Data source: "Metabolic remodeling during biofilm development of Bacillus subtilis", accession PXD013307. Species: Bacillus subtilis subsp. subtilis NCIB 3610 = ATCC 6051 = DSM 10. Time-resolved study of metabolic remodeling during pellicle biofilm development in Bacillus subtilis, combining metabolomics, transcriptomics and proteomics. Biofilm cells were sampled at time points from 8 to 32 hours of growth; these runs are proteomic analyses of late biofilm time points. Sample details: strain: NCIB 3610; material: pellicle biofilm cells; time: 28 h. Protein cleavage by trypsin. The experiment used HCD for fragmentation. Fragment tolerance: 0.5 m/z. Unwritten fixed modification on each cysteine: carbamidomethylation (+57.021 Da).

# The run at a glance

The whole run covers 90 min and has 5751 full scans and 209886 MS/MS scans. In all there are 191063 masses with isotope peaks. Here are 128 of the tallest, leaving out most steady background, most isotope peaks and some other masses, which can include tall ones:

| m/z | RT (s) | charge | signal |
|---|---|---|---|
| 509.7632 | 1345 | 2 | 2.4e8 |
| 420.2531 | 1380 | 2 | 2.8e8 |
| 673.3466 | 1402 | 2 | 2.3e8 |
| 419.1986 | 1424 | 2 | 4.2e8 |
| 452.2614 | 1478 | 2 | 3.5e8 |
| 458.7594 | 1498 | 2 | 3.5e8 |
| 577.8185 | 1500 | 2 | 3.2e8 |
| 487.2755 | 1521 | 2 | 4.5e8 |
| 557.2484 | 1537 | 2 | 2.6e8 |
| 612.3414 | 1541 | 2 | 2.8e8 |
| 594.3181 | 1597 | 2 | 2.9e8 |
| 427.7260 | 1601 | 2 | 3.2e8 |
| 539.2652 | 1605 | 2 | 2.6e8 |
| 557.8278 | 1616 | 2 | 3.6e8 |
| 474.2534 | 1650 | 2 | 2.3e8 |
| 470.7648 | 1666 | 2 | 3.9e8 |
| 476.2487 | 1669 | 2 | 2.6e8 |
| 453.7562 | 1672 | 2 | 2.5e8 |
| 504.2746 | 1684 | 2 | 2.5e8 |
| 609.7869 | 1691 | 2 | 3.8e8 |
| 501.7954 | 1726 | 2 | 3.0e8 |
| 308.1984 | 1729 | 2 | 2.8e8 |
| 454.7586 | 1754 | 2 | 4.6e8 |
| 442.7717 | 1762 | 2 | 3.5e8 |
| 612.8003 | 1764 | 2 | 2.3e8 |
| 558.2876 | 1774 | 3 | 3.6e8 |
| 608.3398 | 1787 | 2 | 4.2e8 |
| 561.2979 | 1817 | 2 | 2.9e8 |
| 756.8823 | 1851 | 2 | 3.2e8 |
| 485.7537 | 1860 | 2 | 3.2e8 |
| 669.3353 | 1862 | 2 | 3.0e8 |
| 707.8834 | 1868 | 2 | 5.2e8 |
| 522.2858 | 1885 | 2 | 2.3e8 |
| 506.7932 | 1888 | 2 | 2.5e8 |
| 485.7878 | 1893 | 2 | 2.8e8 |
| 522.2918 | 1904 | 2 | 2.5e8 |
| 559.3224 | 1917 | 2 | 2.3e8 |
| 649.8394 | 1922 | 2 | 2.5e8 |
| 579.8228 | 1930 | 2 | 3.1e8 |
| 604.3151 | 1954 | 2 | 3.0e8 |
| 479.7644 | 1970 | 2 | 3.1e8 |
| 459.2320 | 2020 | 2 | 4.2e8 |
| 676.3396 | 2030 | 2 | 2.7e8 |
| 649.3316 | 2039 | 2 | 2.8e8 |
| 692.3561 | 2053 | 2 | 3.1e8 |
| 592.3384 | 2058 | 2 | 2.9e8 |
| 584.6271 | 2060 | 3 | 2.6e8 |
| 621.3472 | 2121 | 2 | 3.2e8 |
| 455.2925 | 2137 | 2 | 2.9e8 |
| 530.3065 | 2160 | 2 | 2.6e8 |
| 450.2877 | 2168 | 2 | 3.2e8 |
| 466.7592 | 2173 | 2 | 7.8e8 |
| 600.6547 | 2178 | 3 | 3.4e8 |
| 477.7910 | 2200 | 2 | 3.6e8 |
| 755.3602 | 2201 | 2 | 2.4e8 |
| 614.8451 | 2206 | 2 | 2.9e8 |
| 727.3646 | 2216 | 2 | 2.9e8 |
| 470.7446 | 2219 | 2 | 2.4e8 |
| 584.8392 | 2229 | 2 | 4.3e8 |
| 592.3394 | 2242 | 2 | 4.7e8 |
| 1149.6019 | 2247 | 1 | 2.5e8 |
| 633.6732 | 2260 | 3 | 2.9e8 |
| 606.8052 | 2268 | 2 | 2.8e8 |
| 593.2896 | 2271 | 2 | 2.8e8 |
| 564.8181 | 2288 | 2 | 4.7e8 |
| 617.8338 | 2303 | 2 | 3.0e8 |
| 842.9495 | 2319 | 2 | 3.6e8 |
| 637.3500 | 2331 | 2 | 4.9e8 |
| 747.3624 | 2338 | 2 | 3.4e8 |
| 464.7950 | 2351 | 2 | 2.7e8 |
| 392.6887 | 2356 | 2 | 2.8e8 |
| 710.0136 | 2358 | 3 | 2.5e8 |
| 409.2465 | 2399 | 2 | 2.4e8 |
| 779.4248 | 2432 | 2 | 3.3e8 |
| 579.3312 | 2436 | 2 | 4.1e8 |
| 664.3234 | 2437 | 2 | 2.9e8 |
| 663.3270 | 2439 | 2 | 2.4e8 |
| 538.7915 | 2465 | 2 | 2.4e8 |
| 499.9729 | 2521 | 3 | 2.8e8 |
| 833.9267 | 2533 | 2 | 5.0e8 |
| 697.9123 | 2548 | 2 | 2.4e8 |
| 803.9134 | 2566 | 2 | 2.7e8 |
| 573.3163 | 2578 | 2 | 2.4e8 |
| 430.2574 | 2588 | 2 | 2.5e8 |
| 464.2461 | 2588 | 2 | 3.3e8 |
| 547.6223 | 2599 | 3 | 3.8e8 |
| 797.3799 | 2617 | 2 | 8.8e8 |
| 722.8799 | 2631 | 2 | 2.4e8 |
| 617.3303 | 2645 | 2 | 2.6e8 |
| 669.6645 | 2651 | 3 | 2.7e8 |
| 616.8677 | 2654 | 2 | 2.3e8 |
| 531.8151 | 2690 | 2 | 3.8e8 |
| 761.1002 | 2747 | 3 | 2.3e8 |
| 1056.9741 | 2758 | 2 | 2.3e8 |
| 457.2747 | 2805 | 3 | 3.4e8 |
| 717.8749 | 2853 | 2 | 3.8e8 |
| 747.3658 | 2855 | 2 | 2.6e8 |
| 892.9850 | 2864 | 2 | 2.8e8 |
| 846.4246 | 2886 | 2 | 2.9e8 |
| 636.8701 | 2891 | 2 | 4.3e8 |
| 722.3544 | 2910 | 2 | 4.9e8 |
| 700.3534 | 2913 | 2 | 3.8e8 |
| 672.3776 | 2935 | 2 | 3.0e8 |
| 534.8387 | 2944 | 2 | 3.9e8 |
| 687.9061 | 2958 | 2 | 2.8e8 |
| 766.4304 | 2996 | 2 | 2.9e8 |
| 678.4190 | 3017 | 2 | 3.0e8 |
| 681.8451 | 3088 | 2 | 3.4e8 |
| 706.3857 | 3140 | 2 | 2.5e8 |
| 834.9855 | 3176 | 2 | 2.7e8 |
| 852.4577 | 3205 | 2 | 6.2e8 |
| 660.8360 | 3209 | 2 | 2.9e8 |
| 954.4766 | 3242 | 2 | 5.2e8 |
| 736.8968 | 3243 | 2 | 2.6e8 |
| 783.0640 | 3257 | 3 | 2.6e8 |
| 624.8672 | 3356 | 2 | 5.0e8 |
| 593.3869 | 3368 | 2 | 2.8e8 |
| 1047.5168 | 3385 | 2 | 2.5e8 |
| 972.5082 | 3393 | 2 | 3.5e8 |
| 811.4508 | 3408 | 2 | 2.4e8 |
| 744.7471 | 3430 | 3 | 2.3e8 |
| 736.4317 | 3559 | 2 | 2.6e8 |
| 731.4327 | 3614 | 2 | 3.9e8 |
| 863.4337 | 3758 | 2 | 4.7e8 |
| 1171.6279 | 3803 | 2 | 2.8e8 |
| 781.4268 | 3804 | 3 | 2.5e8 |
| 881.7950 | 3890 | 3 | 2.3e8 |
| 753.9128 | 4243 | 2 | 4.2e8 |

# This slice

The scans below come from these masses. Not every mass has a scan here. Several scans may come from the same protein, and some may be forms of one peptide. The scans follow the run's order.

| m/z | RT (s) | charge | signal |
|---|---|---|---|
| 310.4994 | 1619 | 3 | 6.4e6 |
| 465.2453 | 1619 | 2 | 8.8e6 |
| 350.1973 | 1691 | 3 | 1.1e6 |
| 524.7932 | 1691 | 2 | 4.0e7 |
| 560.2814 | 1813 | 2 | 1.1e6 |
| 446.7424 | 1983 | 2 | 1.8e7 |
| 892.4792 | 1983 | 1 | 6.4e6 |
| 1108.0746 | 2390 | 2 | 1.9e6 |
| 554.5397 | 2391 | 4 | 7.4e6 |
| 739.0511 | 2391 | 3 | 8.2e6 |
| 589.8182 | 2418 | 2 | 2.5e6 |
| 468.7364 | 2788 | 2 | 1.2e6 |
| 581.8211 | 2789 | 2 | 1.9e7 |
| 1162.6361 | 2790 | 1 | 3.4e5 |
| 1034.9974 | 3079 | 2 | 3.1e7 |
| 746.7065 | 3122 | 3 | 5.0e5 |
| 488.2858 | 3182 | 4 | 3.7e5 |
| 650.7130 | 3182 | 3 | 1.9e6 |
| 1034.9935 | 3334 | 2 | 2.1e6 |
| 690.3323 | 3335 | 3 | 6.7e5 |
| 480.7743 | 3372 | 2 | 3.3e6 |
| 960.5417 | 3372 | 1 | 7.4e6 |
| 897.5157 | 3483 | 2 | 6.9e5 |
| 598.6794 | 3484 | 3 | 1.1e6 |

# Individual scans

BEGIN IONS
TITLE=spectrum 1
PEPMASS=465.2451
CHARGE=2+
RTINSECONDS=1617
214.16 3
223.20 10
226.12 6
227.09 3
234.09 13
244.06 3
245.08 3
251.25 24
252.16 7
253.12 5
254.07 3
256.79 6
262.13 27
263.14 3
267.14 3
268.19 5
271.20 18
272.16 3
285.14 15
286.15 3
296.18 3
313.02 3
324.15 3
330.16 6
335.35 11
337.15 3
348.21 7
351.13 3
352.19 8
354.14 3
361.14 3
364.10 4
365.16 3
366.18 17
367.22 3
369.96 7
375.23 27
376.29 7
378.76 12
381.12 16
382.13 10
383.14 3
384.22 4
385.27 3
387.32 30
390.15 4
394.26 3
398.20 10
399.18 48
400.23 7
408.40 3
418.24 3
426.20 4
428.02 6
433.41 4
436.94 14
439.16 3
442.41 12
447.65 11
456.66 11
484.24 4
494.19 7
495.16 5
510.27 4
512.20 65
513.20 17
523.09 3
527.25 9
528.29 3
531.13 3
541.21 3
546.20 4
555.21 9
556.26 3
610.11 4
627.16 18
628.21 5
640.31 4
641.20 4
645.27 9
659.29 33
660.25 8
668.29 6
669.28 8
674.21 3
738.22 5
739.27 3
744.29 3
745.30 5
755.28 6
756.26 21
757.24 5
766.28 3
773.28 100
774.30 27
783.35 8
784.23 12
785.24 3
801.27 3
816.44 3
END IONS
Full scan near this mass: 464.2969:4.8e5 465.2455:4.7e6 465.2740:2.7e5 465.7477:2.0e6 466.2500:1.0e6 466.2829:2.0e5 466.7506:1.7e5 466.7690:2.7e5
Putative IDs:
1) GVNFHLDK, probability 0.99
From: Oligopeptide transport ATP-binding protein OppD (oppD, P24136)
Explained peaks: 262.13 [y2]; 375.23 [y3]; 512.20 [y4]; 659.29 [y5]; 773.28 [y6]; 387.32 [y6²⁺]; 436.94 [y7²⁺]; 271.20 [b3]; 418.24 [b4]; 555.21 [b5]; 668.29 [b6]; 783.35 [b7]; 244.06 [y2-H2O]; 766.28 [b7-NH3]; 527.25 [a5]; 376.29 [y3 iso1]; 513.20 [y4 iso1]; 556.26 [b5 iso1]; 660.25 [y5 iso1]; 774.30 [y6 iso1]

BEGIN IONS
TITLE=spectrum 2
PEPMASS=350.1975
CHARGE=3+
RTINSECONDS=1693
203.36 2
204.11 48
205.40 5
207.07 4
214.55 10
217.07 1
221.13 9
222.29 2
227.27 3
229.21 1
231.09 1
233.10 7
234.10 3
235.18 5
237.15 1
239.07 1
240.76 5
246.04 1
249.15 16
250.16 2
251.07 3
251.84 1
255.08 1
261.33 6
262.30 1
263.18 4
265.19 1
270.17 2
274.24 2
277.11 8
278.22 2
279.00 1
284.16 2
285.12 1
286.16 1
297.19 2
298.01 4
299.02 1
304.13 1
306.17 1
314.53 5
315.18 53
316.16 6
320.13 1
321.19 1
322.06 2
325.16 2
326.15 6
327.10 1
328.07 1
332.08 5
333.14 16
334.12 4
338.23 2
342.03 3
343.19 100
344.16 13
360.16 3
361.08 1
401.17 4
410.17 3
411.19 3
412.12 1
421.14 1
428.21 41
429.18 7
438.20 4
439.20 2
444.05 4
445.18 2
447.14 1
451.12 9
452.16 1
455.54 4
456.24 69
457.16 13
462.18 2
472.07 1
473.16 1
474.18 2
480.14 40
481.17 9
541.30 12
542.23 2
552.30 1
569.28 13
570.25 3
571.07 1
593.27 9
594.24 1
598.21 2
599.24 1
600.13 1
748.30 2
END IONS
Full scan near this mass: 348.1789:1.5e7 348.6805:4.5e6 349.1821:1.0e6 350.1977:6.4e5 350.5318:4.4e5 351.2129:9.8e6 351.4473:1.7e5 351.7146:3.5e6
Putative IDs:
1) RGEILFEGK, probability 0.99
From: Oligopeptide transport ATP-binding protein OppD (oppD, P24136)
Explained peaks: 204.11 [y2]; 333.14 [y3]; 480.14 [y4]; 240.76 [y4²⁺]; 593.27 [y5]; 297.19 [y5²⁺]; 343.19 [b3]; 456.24 [b4]; 569.28 [b5]; 326.15 [b3-NH3]; 315.18 [a3]; 457.16 [b4 iso1]; 481.17 [y4 iso1]; 570.25 [b5 iso1]; 594.24 [y5 iso1]

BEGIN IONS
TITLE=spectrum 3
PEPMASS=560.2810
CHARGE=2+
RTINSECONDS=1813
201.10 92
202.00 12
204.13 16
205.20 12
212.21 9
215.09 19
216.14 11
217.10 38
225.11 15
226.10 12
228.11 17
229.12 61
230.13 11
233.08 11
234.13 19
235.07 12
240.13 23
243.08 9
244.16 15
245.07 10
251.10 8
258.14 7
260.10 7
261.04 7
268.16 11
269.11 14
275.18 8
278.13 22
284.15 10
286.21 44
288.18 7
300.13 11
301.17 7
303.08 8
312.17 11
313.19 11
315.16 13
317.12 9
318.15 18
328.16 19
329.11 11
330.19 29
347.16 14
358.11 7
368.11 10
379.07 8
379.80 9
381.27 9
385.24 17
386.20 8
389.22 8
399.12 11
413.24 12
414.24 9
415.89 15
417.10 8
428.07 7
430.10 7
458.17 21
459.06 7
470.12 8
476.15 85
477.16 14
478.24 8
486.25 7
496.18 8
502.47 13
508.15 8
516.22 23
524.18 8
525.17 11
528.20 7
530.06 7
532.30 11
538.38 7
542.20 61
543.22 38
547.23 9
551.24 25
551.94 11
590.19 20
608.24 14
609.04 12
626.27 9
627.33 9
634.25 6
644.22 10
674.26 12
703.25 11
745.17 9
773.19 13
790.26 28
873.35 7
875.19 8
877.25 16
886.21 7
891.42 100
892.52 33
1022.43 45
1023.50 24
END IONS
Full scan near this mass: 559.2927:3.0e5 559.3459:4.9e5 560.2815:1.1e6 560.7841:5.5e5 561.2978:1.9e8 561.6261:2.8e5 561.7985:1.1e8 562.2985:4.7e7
Putative IDs:
1) PMTSLNPTMK, probability 0.99
From: Oligopeptide transport ATP-binding protein OppD (oppD, P24136)
Explained peaks: 278.13 [y2]; 379.07 [y3]; 476.15 [y4]; 590.19 [y5]; 703.25 [y6]; 790.26 [y7]; 891.42 [y8]; 1022.43 [y9]; 229.12 [b2]; 330.19 [b3]; 530.06 [b5]; 644.22 [b6]; 260.10 [y2-H2O]; 261.04 [y2-NH3]; 873.35 [y8-H2O]; 312.17 [b3-H2O]; 399.12 [b4-H2O]; 626.27 [b6-H2O]; 201.10 [a2]; 389.22 [a4]; 551.24 [p-H2O²⁺]; 477.16 [y4 iso1]; 892.52 [y8 iso1]; 1023.50 [y9 iso1]

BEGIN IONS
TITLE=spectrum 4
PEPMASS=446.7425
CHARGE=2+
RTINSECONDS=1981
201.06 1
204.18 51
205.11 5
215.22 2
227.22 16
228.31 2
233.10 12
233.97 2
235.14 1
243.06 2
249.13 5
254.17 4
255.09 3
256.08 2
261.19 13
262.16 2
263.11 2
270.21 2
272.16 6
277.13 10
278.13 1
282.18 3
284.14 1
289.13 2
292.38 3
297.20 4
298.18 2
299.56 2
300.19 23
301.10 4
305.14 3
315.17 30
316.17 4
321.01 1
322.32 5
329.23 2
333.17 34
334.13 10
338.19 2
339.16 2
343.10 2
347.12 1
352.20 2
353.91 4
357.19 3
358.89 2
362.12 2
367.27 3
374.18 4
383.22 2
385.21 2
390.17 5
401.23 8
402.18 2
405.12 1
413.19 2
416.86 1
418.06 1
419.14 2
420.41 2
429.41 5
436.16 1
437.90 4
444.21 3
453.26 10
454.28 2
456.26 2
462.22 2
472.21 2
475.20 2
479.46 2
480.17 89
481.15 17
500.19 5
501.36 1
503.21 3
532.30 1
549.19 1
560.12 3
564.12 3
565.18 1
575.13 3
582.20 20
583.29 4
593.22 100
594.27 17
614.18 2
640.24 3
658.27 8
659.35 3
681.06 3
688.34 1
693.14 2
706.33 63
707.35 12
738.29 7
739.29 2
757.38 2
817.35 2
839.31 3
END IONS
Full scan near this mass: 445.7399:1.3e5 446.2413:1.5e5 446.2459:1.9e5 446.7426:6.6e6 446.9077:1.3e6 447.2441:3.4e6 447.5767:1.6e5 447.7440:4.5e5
Compared with scan 2, the neutral mass is about 156.10 Da lighter. Recurring here: scan 2's y2, y3, y4 and y5. Shifted by that mass: scan 2's b4 to 300.19 (b3 here), b5 to 413.19 (b4 here).
Putative IDs:
1) GEILFEGK, probability 0.99
From: Oligopeptide transport ATP-binding protein OppD (oppD, P24136)
Explained peaks: 204.18 [y2]; 333.17 [y3]; 480.17 [y4]; 593.22 [y5]; 706.33 [y6]; 300.19 [b3]; 413.19 [b4]; 315.17 [y3-H2O]; 462.22 [y4-H2O]; 282.18 [b3-H2O]; 272.16 [a3]; 481.15 [y4 iso1]; 594.27 [y5 iso1]; 707.35 [y6 iso1]

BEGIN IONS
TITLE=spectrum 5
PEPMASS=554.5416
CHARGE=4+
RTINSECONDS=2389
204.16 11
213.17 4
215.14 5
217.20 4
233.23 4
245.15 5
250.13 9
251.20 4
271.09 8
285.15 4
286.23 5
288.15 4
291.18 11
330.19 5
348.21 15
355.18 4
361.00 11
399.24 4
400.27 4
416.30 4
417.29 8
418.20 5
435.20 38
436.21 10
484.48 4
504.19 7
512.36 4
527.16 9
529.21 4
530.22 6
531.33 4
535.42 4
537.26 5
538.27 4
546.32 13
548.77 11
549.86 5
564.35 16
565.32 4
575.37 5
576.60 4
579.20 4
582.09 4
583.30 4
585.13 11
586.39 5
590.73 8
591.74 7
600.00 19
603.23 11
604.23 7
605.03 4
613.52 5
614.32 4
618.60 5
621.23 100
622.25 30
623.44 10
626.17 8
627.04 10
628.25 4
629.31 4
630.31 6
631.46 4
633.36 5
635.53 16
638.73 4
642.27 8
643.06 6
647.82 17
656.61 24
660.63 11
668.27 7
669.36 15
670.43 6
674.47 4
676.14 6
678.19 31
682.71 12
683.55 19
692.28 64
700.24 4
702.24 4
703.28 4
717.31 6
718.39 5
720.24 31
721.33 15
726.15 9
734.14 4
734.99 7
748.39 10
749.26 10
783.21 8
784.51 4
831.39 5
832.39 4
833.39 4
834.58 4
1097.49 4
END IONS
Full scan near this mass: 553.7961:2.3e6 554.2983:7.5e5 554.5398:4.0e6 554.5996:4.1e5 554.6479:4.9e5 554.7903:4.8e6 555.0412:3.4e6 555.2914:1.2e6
Putative IDs:
1) GVNFHLDKGETLAIVGESGSGK, probability 0.99
From: Oligopeptide transport ATP-binding protein OppD (oppD, P24136)
Explained peaks: 204.16 [y2]; 291.18 [y3]; 348.21 [y4]; 435.20 [y5]; 564.35 [y6]; 621.23 [y7]; 271.09 [b3]; 668.27 [b6]; 1097.49 [b10]; 600.00 [b11²⁺]; 656.61 [b12²⁺]; 692.28 [b13²⁺]; 748.39 [b14²⁺]; 330.19 [y4-H2O]; 546.32 [y6-H2O]; 603.23 [y7-H2O]; 537.26 [b5-H2O]; 417.29 [y9²⁺ or y5-H2O]; 647.82 [b12-NH3²⁺ or b12-H2O²⁺]; 720.24 [y8 or y21³⁺]; 436.21 [y5 iso1]; 565.32 [y6 iso1]; 622.25 [y7 iso1]

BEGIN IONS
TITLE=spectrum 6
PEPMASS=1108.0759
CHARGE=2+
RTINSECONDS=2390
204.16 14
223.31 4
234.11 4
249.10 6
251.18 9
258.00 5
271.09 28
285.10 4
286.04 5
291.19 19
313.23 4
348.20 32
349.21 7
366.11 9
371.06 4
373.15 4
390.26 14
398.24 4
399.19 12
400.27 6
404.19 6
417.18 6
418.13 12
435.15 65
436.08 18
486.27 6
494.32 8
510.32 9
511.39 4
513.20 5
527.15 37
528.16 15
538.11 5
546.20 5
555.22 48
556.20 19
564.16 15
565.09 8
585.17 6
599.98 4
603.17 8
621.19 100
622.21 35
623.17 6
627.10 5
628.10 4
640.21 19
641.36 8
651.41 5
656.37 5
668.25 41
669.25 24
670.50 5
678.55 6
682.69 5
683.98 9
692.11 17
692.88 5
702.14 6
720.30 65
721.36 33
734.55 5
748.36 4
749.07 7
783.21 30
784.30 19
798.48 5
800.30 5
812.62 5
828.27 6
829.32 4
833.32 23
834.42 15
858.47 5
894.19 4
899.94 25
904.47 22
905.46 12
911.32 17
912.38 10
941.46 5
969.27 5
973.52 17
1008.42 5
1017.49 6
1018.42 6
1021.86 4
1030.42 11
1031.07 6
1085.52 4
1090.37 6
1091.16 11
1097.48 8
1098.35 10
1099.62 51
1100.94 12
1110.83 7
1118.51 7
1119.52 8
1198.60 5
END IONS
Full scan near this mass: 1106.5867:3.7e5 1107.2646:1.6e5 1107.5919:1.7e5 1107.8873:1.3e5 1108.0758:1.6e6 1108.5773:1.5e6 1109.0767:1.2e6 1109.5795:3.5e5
The same neutral mass as scan 5, in a different charge state and at about the same time. The peaks in common include that scan's b6, b10, y2, y3, y4, y5, y6 and y7.
Putative IDs:
1) GVNFHLDKGETLAIVGESGSGK, probability 0.99
From: Oligopeptide transport ATP-binding protein OppD (oppD, P24136)
Explained peaks: 204.16 [y2]; 291.19 [y3]; 348.20 [y4]; 435.15 [y5]; 564.16 [y6]; 621.19 [y7]; 720.30 [y8]; 833.32 [y9]; 904.47 [y10]; 1017.49 [y11]; 1118.51 [y12]; 899.94 [y18²⁺]; 271.09 [b3]; 418.13 [b4]; 555.22 [b5]; 668.25 [b6]; 783.21 [b7]; 911.32 [b8]; 1097.48 [b10]; 1198.60 [b11]; 417.18 [y5-H2O]; 546.20 [y6-H2O]; 603.17 [y7-H2O]; 538.11 [b5-NH3]; 651.41 [b6-NH3]; 527.15 [a5]; 640.21 [a6]; 436.08 [y5 iso1]; 556.20 [b5 iso1]; 622.21 [y7 iso1]; 721.36 [y8 iso1]; 784.30 [b7 iso1]; 834.42 [y9 iso1]; 905.46 [y10 iso1]; 912.38 [b8 iso1]

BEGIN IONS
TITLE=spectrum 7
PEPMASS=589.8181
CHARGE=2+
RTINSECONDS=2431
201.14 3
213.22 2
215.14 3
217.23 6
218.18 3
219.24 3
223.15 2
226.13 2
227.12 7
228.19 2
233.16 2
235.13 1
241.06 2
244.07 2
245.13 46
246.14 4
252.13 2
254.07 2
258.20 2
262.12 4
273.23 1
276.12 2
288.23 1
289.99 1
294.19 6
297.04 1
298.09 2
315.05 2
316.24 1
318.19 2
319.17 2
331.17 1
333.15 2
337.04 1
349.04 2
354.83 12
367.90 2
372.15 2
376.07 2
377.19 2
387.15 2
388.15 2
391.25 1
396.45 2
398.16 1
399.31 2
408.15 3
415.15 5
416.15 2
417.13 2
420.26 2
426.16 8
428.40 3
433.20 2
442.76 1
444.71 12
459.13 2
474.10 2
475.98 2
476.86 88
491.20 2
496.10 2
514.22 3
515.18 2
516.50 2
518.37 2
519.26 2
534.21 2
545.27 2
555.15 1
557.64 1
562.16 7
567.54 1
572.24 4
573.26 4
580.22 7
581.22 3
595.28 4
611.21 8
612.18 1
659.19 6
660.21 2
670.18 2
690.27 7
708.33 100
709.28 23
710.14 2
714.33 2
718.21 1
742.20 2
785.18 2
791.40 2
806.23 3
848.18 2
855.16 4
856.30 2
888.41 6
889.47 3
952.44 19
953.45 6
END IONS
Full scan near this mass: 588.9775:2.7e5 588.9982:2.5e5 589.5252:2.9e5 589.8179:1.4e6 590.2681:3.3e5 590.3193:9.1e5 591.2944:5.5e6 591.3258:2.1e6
Putative IDs:
1) LIPM[+15.9949]PPGYFK, probability 0.99
From: Oligopeptide transport ATP-binding protein OppD (oppD, P24136)
Explained peaks: 294.19 [y2]; 514.22 [y4]; 611.21 [y5]; 708.33 [y6]; 354.83 [y6²⁺]; 952.44 [y8]; 476.86 [y8²⁺]; 227.12 [b2]; 612.18 [y5 iso1]; 709.28 [y6 iso1]; 953.45 [y8 iso1]

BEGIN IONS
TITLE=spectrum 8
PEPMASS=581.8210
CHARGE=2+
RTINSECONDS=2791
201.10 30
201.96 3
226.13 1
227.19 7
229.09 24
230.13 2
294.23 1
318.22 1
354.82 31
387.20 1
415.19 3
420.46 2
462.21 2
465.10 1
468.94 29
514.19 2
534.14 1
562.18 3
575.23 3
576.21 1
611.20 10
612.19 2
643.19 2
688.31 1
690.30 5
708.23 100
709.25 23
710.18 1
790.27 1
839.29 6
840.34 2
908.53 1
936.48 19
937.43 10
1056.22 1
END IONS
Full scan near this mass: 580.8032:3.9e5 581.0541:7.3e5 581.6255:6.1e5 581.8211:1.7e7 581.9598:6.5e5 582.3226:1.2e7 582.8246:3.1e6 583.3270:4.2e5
Compared with scan 7, the neutral mass is about 15.99 Da lighter. Shared peaks include scan 7's b2, y4, y5, y6 and y6²⁺. Moved by the same mass, divided by the ion's charge: that scan's y8 to 936.48, y8²⁺ to 468.94.
Putative IDs:
1) LIPMPPGYFK, probability 0.99
From: Oligopeptide transport ATP-binding protein OppD (oppD, P24136)
Explained peaks: 514.19 [y4]; 611.20 [y5]; 708.23 [y6]; 354.82 [y6²⁺]; 839.29 [y7]; 420.46 [y7²⁺]; 936.48 [y8]; 468.94 [y8²⁺]; 227.19 [b2]; 690.30 [y6-H2O]; 688.31 [b7-H2O]; 612.19 [y5 iso1]; 709.25 [y6 iso1]; 840.34 [y7 iso1]; 937.43 [y8 iso1]

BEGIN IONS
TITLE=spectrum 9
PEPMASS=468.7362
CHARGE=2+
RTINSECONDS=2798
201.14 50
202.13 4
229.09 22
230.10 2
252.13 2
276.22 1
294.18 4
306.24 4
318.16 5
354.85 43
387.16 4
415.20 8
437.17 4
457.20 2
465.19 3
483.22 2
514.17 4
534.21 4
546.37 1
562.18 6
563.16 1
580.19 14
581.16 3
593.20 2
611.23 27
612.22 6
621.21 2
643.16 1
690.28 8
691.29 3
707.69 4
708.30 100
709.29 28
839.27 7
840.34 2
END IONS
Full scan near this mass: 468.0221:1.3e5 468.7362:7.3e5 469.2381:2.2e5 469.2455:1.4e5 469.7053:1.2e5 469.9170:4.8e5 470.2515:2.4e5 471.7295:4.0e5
Relative to scan 8, the neutral mass is about 226.17 Da lighter. The two peak together, so the shorter may have broken off the longer in the ion source. Recurring here: scan 8's y4, y5, y6, y6²⁺ and y7.
Putative IDs:
1) PMPPGYFK, probability 0.99
From: Oligopeptide transport ATP-binding protein OppD (oppD, P24136)
Explained peaks: 294.18 [y2]; 457.20 [y3]; 514.17 [y4]; 611.23 [y5]; 306.24 [y5²⁺]; 708.30 [y6]; 354.85 [y6²⁺]; 839.27 [y7]; 229.09 [b2]; 690.28 [y6-H2O]; 201.14 [a2]; 612.22 [y5 iso1]; 709.29 [y6 iso1]; 840.34 [y7 iso1]

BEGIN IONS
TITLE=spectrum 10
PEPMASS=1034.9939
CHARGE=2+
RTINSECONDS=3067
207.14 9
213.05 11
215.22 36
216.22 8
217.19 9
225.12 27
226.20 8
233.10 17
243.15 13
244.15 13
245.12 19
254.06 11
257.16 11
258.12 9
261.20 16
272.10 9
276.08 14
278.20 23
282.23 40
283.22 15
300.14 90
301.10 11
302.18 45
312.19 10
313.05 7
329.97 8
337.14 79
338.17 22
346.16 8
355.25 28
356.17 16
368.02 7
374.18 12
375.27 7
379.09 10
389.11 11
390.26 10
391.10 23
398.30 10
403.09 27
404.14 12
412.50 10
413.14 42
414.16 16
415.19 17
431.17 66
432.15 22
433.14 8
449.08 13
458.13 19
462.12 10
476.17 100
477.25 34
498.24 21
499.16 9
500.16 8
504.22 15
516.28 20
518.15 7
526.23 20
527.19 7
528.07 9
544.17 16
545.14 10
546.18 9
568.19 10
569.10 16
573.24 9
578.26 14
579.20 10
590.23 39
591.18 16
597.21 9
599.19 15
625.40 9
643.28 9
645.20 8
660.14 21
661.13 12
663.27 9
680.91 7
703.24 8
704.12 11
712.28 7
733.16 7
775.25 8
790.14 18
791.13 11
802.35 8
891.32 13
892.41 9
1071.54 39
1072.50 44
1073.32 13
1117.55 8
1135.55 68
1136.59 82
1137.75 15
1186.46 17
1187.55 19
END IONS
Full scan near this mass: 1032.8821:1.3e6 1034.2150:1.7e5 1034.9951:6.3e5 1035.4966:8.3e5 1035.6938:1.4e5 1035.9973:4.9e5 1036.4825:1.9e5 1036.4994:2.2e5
Against scan 3, this peptide measures about 949.43 Da heavier. Shared peaks include scan 3's y2, y3, y4, y5, y6 and y8.
Putative IDs:
1) EIGMIFQDPM[+15.9949]TSLNPTMK, probability 0.99
From: Oligopeptide transport ATP-binding protein OppD (oppD, P24136)
Explained peaks: 278.20 [y2]; 379.09 [y3]; 476.17 [y4]; 590.23 [y5]; 703.24 [y6]; 891.32 [y8]; 1135.55 [y10]; 243.15 [b2]; 300.14 [b3]; 431.17 [b4]; 544.17 [b5]; 573.24 [y5-NH3]; 1117.55 [y10-H2O]; 680.91 [y12-H2O²⁺]; 225.12 [b2-H2O]; 413.14 [b4-H2O]; 526.23 [b5-H2O]; 802.35 [b7-NH3]; 215.22 [a2]; 272.10 [a3]; 403.09 [a4]; 516.28 [a5]; 663.27 [a6]; 414.16 [b4-H2O iso1]; 432.15 [b4 iso1]; 477.25 [y4 iso1]; 591.18 [y5 iso1]; 892.41 [y8 iso1]

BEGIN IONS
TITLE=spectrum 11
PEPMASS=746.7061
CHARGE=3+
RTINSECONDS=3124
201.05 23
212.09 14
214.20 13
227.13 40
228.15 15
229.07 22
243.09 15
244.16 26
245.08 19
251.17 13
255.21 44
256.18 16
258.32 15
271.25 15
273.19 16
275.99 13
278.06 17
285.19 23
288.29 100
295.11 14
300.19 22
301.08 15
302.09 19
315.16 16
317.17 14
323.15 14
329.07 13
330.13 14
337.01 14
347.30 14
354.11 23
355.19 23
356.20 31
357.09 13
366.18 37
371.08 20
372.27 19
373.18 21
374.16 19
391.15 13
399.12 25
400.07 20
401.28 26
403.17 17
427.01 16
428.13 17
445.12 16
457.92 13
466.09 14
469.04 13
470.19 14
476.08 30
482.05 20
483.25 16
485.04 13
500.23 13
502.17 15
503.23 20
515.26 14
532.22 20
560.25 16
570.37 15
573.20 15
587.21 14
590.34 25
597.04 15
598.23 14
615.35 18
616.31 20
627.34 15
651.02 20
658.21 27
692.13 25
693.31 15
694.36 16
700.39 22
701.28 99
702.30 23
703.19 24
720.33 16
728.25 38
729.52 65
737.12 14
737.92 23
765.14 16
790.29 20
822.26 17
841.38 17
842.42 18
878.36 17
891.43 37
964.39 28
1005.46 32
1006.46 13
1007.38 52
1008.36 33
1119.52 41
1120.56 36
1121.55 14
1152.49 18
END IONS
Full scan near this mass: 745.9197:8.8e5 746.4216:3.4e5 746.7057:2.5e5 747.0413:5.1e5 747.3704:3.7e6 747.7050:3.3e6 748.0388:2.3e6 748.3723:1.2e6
Compared with scan 3, the neutral mass is about 1118.55 Da heavier. The peaks in common include scan 3's y2, y4, y5, y6, y7 and y8.
Putative IDs:
1) GKEIGMIFQDPMTSLNPTMK, probability 0.99
From: Oligopeptide transport ATP-binding protein OppD (oppD, P24136)
Explained peaks: 278.06 [y2]; 476.08 [y4]; 590.34 [y5]; 703.19 [y6]; 790.29 [y7]; 891.43 [y8]; 315.16 [b3]; 428.13 [b4]; 616.31 [b6]; 729.52 [b7]; 560.25 [y10²⁺ or b10²⁺]; 1119.52 [y10 or b10]

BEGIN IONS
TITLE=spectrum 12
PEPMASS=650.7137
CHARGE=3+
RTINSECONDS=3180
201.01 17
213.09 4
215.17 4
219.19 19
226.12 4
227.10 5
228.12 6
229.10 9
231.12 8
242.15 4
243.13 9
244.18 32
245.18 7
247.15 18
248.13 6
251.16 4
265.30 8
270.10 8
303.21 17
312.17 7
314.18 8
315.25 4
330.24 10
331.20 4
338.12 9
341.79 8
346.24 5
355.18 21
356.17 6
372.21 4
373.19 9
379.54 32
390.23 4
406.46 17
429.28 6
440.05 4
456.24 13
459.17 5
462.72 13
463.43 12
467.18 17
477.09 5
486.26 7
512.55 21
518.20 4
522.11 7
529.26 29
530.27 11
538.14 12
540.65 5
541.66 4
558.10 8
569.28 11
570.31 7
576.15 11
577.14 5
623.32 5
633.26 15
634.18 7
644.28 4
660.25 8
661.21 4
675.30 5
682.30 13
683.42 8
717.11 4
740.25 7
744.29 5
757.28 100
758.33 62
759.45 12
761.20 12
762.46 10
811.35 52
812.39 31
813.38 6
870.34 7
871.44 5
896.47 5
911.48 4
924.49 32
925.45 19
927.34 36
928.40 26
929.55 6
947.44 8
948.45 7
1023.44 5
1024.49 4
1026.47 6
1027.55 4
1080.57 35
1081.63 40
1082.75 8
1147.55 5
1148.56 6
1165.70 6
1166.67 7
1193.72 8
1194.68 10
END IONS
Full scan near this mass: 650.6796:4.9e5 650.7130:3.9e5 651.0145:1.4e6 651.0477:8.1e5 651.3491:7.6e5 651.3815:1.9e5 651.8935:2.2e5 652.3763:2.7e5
Putative IDs:
1) RAVELLELVGIPMPEKR, probability 0.99
From: Oligopeptide transport ATP-binding protein OppD (oppD, P24136)
Explained peaks: 303.21 [y2]; 529.26 [y4]; 265.30 [y4²⁺]; 660.25 [y5]; 757.28 [y6]; 870.34 [y7]; 927.34 [y8]; 1026.47 [y9]; 228.12 [b2]; 456.24 [b4]; 229.10 [b4²⁺]; 569.28 [b5]; 341.79 [b6²⁺]; 811.35 [b7]; 406.46 [b7²⁺]; 924.49 [b8]; 462.72 [b8²⁺]; 512.55 [b9²⁺]; 1080.57 [b10]; 1193.72 [b11]; 682.30 [b6 or y12-H2O²⁺]; 530.27 [y4 iso1]; 661.21 [y5 iso1]; 758.33 [y6 iso1]; 871.44 [y7 iso1]; 925.45 [b8 iso1]; 928.40 [y8 iso1]; 1027.55 [y9 iso1]

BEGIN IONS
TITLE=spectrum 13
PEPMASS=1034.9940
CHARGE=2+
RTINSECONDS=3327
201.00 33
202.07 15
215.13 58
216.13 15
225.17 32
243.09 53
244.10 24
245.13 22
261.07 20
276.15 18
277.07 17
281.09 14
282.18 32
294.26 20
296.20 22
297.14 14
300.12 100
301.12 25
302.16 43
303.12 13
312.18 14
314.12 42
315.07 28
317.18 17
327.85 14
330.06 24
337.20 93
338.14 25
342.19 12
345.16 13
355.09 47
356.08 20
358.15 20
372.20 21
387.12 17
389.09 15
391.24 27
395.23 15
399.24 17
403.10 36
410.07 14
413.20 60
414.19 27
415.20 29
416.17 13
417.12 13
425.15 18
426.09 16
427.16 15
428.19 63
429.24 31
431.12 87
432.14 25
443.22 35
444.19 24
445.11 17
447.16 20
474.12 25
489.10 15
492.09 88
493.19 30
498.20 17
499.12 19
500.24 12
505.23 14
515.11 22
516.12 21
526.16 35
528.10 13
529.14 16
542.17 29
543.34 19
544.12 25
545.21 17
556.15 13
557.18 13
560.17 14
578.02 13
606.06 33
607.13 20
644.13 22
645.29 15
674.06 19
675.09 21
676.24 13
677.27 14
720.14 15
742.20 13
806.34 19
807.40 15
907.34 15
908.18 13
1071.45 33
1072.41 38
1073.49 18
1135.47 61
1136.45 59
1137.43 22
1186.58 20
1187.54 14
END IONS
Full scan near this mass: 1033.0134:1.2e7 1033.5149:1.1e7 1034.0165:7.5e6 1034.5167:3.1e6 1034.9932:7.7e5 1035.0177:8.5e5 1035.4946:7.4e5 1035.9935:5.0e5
The same precursor as scan 10, but 4 min later. A modification may sit on another residue here, which would move the fragments between the two sites. Recurring here: that scan's b2, b3, b4, b5 and y10.
Putative IDs:
1) EIGMIFQDPMTSLNPTM[+15.9949]K, probability 0.99
From: Oligopeptide transport ATP-binding protein OppD (oppD, P24136)
Explained peaks: 395.23 [y3]; 492.09 [y4]; 806.34 [y7]; 907.34 [y8]; 1135.47 [y10]; 243.09 [b2]; 300.12 [b3]; 431.12 [b4]; 544.12 [b5]; 282.18 [b3-H2O]; 413.20 [b4-H2O]; 526.16 [b5-H2O]; 215.13 [a2]; 403.10 [a4]; 432.14 [b4 iso1]; 493.19 [y4 iso1]

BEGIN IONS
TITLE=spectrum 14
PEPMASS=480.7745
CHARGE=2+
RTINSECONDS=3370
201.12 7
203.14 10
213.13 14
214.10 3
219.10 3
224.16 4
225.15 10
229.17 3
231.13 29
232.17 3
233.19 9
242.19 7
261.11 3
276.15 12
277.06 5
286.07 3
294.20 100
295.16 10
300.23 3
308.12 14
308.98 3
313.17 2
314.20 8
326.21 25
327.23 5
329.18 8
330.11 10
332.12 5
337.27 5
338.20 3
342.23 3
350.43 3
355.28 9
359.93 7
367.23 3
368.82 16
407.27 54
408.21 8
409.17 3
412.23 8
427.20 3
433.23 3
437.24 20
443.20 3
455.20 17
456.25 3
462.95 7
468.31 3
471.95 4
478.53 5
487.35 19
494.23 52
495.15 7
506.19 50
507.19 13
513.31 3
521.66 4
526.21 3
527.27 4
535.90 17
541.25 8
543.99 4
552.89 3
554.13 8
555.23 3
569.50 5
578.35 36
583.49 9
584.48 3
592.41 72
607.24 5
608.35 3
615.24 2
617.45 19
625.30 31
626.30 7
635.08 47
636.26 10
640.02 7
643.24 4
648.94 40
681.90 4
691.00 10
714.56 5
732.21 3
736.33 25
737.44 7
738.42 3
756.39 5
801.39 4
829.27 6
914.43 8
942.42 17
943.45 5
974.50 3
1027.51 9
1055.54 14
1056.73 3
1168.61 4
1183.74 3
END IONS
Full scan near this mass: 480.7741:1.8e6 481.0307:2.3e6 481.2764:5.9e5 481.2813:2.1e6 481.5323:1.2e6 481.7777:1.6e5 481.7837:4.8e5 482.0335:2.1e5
Putative IDs:
1) [-17.0265]-QITEVLFK, probability 0.99
From: Oligopeptide transport ATP-binding protein OppD (oppD, P24136)
Explained peaks: 294.20 [y2]; 407.27 [y3]; 506.19 [y4]; 736.33 [y6]; 368.82 [y6²⁺]; 225.15 [b2]; 326.21 [b3]; 455.20 [b4]; 554.13 [b5]; 276.15 [y2-H2O]; 617.45 [y5-H2O]; 308.12 [b3-H2O]; 437.24 [b4-H2O]; 427.20 [a4]; 408.21 [y3 iso1]; 456.25 [b4 iso1]; 507.19 [y4 iso1]; 555.23 [b5 iso1]; 737.44 [y6 iso1]

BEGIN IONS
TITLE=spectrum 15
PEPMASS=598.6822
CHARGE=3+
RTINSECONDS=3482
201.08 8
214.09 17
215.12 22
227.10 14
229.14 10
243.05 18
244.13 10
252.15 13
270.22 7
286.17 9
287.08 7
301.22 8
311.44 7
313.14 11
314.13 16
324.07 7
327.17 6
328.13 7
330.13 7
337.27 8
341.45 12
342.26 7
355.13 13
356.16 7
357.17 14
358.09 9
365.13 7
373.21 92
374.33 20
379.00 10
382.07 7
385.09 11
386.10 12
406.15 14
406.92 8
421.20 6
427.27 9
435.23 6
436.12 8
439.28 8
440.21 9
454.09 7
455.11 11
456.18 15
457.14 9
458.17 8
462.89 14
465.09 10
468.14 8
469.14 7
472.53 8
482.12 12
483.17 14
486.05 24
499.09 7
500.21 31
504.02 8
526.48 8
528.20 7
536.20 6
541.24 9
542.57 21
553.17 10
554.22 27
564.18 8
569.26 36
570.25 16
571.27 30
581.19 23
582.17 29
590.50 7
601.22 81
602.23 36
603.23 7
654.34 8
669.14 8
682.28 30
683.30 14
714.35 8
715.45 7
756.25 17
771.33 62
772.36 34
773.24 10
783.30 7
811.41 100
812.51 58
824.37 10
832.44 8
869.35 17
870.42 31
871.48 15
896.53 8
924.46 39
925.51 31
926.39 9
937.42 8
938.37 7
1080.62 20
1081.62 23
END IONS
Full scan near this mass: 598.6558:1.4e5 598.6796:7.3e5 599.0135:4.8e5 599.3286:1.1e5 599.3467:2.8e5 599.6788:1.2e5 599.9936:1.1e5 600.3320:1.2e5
Compared with scan 12, the neutral mass is about 156.09 Da lighter. Recurring here: that scan's b4, b5, b7, b7²⁺, b8, b8²⁺ and b10. Moved by the same mass: scan 12's y4 to 373.21 (y3 here), y6 to 601.22 (y5 here), y7 to 714.35 (y6 here), y8 to 771.33 (y7 here), y9 to 870.42 (y8 here).
Putative IDs:
1) RAVELLELVGIPMPEK, probability 0.90
From: Oligopeptide transport ATP-binding protein OppD (oppD, P24136)
Explained peaks: 373.21 [y3]; 601.22 [y5]; 301.22 [y5²⁺]; 714.35 [y6]; 771.33 [y7]; 386.10 [y7²⁺]; 870.42 [y8]; 327.17 [b3]; 456.18 [b4]; 569.26 [b5]; 682.28 [b6]; 811.41 [b7]; 406.15 [b7²⁺]; 924.46 [b8]; 462.89 [b8²⁺]; 1080.62 [b10]; 824.37 [b15²⁺]; 355.13 [y3-H2O]; 654.34 [a6]; 541.24 [a5 or b10²⁺]; 374.33 [y3 iso1]; 570.25 [b5 iso1]; 602.23 [y5 iso1]; 683.30 [b6 iso1]; 772.36 [y7 iso1]; 812.51 [b7 iso1]; 871.48 [y8 iso1]

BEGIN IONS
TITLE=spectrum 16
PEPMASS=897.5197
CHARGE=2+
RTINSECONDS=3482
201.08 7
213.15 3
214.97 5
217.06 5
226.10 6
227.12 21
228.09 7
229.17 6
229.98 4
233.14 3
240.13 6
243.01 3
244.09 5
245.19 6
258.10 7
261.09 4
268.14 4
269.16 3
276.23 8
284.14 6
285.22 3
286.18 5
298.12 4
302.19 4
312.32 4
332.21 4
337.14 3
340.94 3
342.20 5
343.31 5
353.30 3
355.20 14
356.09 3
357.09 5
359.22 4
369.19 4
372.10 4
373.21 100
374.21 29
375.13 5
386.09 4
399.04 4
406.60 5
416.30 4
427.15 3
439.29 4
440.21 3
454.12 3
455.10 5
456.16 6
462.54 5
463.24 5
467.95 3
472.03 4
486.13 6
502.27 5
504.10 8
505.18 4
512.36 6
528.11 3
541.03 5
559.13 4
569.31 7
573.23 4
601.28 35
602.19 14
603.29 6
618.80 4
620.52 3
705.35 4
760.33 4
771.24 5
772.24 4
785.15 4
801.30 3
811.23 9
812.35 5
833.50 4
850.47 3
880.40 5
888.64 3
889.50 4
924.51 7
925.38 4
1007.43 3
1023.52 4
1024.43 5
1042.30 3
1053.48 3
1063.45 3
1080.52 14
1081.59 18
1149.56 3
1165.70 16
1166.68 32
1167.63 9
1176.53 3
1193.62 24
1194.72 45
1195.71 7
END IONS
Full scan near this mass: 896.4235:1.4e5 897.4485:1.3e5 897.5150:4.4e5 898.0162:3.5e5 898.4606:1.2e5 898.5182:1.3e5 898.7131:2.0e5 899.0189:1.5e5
The same neutral mass as scan 15, in a different charge state and at about the same time. The peaks in common include scan 15's b4, b5, b7, b8, b10, y3, y5 and y7.
Putative IDs:
1) RAVELLELVGIPMPEK, probability 0.90
From: Oligopeptide transport ATP-binding protein OppD (oppD, P24136)
Explained peaks: 276.23 [y2]; 373.21 [y3]; 504.10 [y4]; 601.28 [y5]; 771.24 [y7]; 456.16 [b4]; 569.31 [b5]; 811.23 [b7]; 924.51 [b8]; 1023.52 [b9]; 1080.52 [b10]; 1193.62 [b11]; 258.10 [y2-H2O]; 355.20 [y3-H2O]; 439.29 [b4-NH3]; 1165.70 [a11]; 374.21 [y3 iso1]; 602.19 [y5 iso1]; 812.35 [b7 iso1]; 925.38 [b8 iso1]

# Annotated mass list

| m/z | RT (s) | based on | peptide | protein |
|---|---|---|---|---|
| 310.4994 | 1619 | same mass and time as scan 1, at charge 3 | GVNFHLDK | oppD |
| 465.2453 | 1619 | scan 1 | GVNFHLDK | oppD |
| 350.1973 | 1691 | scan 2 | RGEILFEGK | oppD |
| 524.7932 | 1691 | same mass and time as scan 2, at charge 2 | RGEILFEGK | oppD |
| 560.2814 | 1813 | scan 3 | PMTSLNPTMK | oppD |
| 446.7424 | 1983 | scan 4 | GEILFEGK | oppD |
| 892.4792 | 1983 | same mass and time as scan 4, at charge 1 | GEILFEGK | oppD |
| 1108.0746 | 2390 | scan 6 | GVNFHLDKGETLAIVGESGSGK | oppD |
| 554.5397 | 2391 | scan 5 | GVNFHLDKGETLAIVGESGSGK | oppD |
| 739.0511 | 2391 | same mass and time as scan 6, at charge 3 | GVNFHLDKGETLAIVGESGSGK | oppD |
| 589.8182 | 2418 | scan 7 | LIPM[+15.9949]PPGYFK | oppD |
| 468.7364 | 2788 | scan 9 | PMPPGYFK | oppD |
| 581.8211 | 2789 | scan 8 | LIPMPPGYFK | oppD |
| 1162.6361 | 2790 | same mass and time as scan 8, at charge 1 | LIPMPPGYFK | oppD |
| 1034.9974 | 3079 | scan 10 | EIGMIFQDPM[+15.9949]TSLNPTMK | oppD |
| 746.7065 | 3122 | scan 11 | GKEIGMIFQDPMTSLNPTMK | oppD |
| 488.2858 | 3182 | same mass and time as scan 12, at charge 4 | RAVELLELVGIPMPEKR | oppD |
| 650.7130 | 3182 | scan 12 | RAVELLELVGIPMPEKR | oppD |
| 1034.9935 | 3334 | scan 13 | EIGMIFQDPMTSLNPTM[+15.9949]K | oppD |
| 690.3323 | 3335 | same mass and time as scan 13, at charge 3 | EIGMIFQDPMTSLNPTM[+15.9949]K | oppD |
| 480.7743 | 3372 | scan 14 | [-17.0265]-QITEVLFK | oppD |
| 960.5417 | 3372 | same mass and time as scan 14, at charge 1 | [-17.0265]-QITEVLFK | oppD |
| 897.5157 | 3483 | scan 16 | RAVELLELVGIPMPEK | oppD |
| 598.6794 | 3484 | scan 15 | RAVELLELVGIPMPEK | oppD |

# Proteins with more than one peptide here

- Scans 1, 2, 3, 4, 5, 6, 7, 8, 9, 10, 11, 12, 13, 14, 15 and 16: 12 peptides of Oligopeptide transport ATP-binding protein OppD (oppD, P24136). These scans cover residues 29-50, 60-78, 93-112, 116-123 and 135-151 of its 358 residues.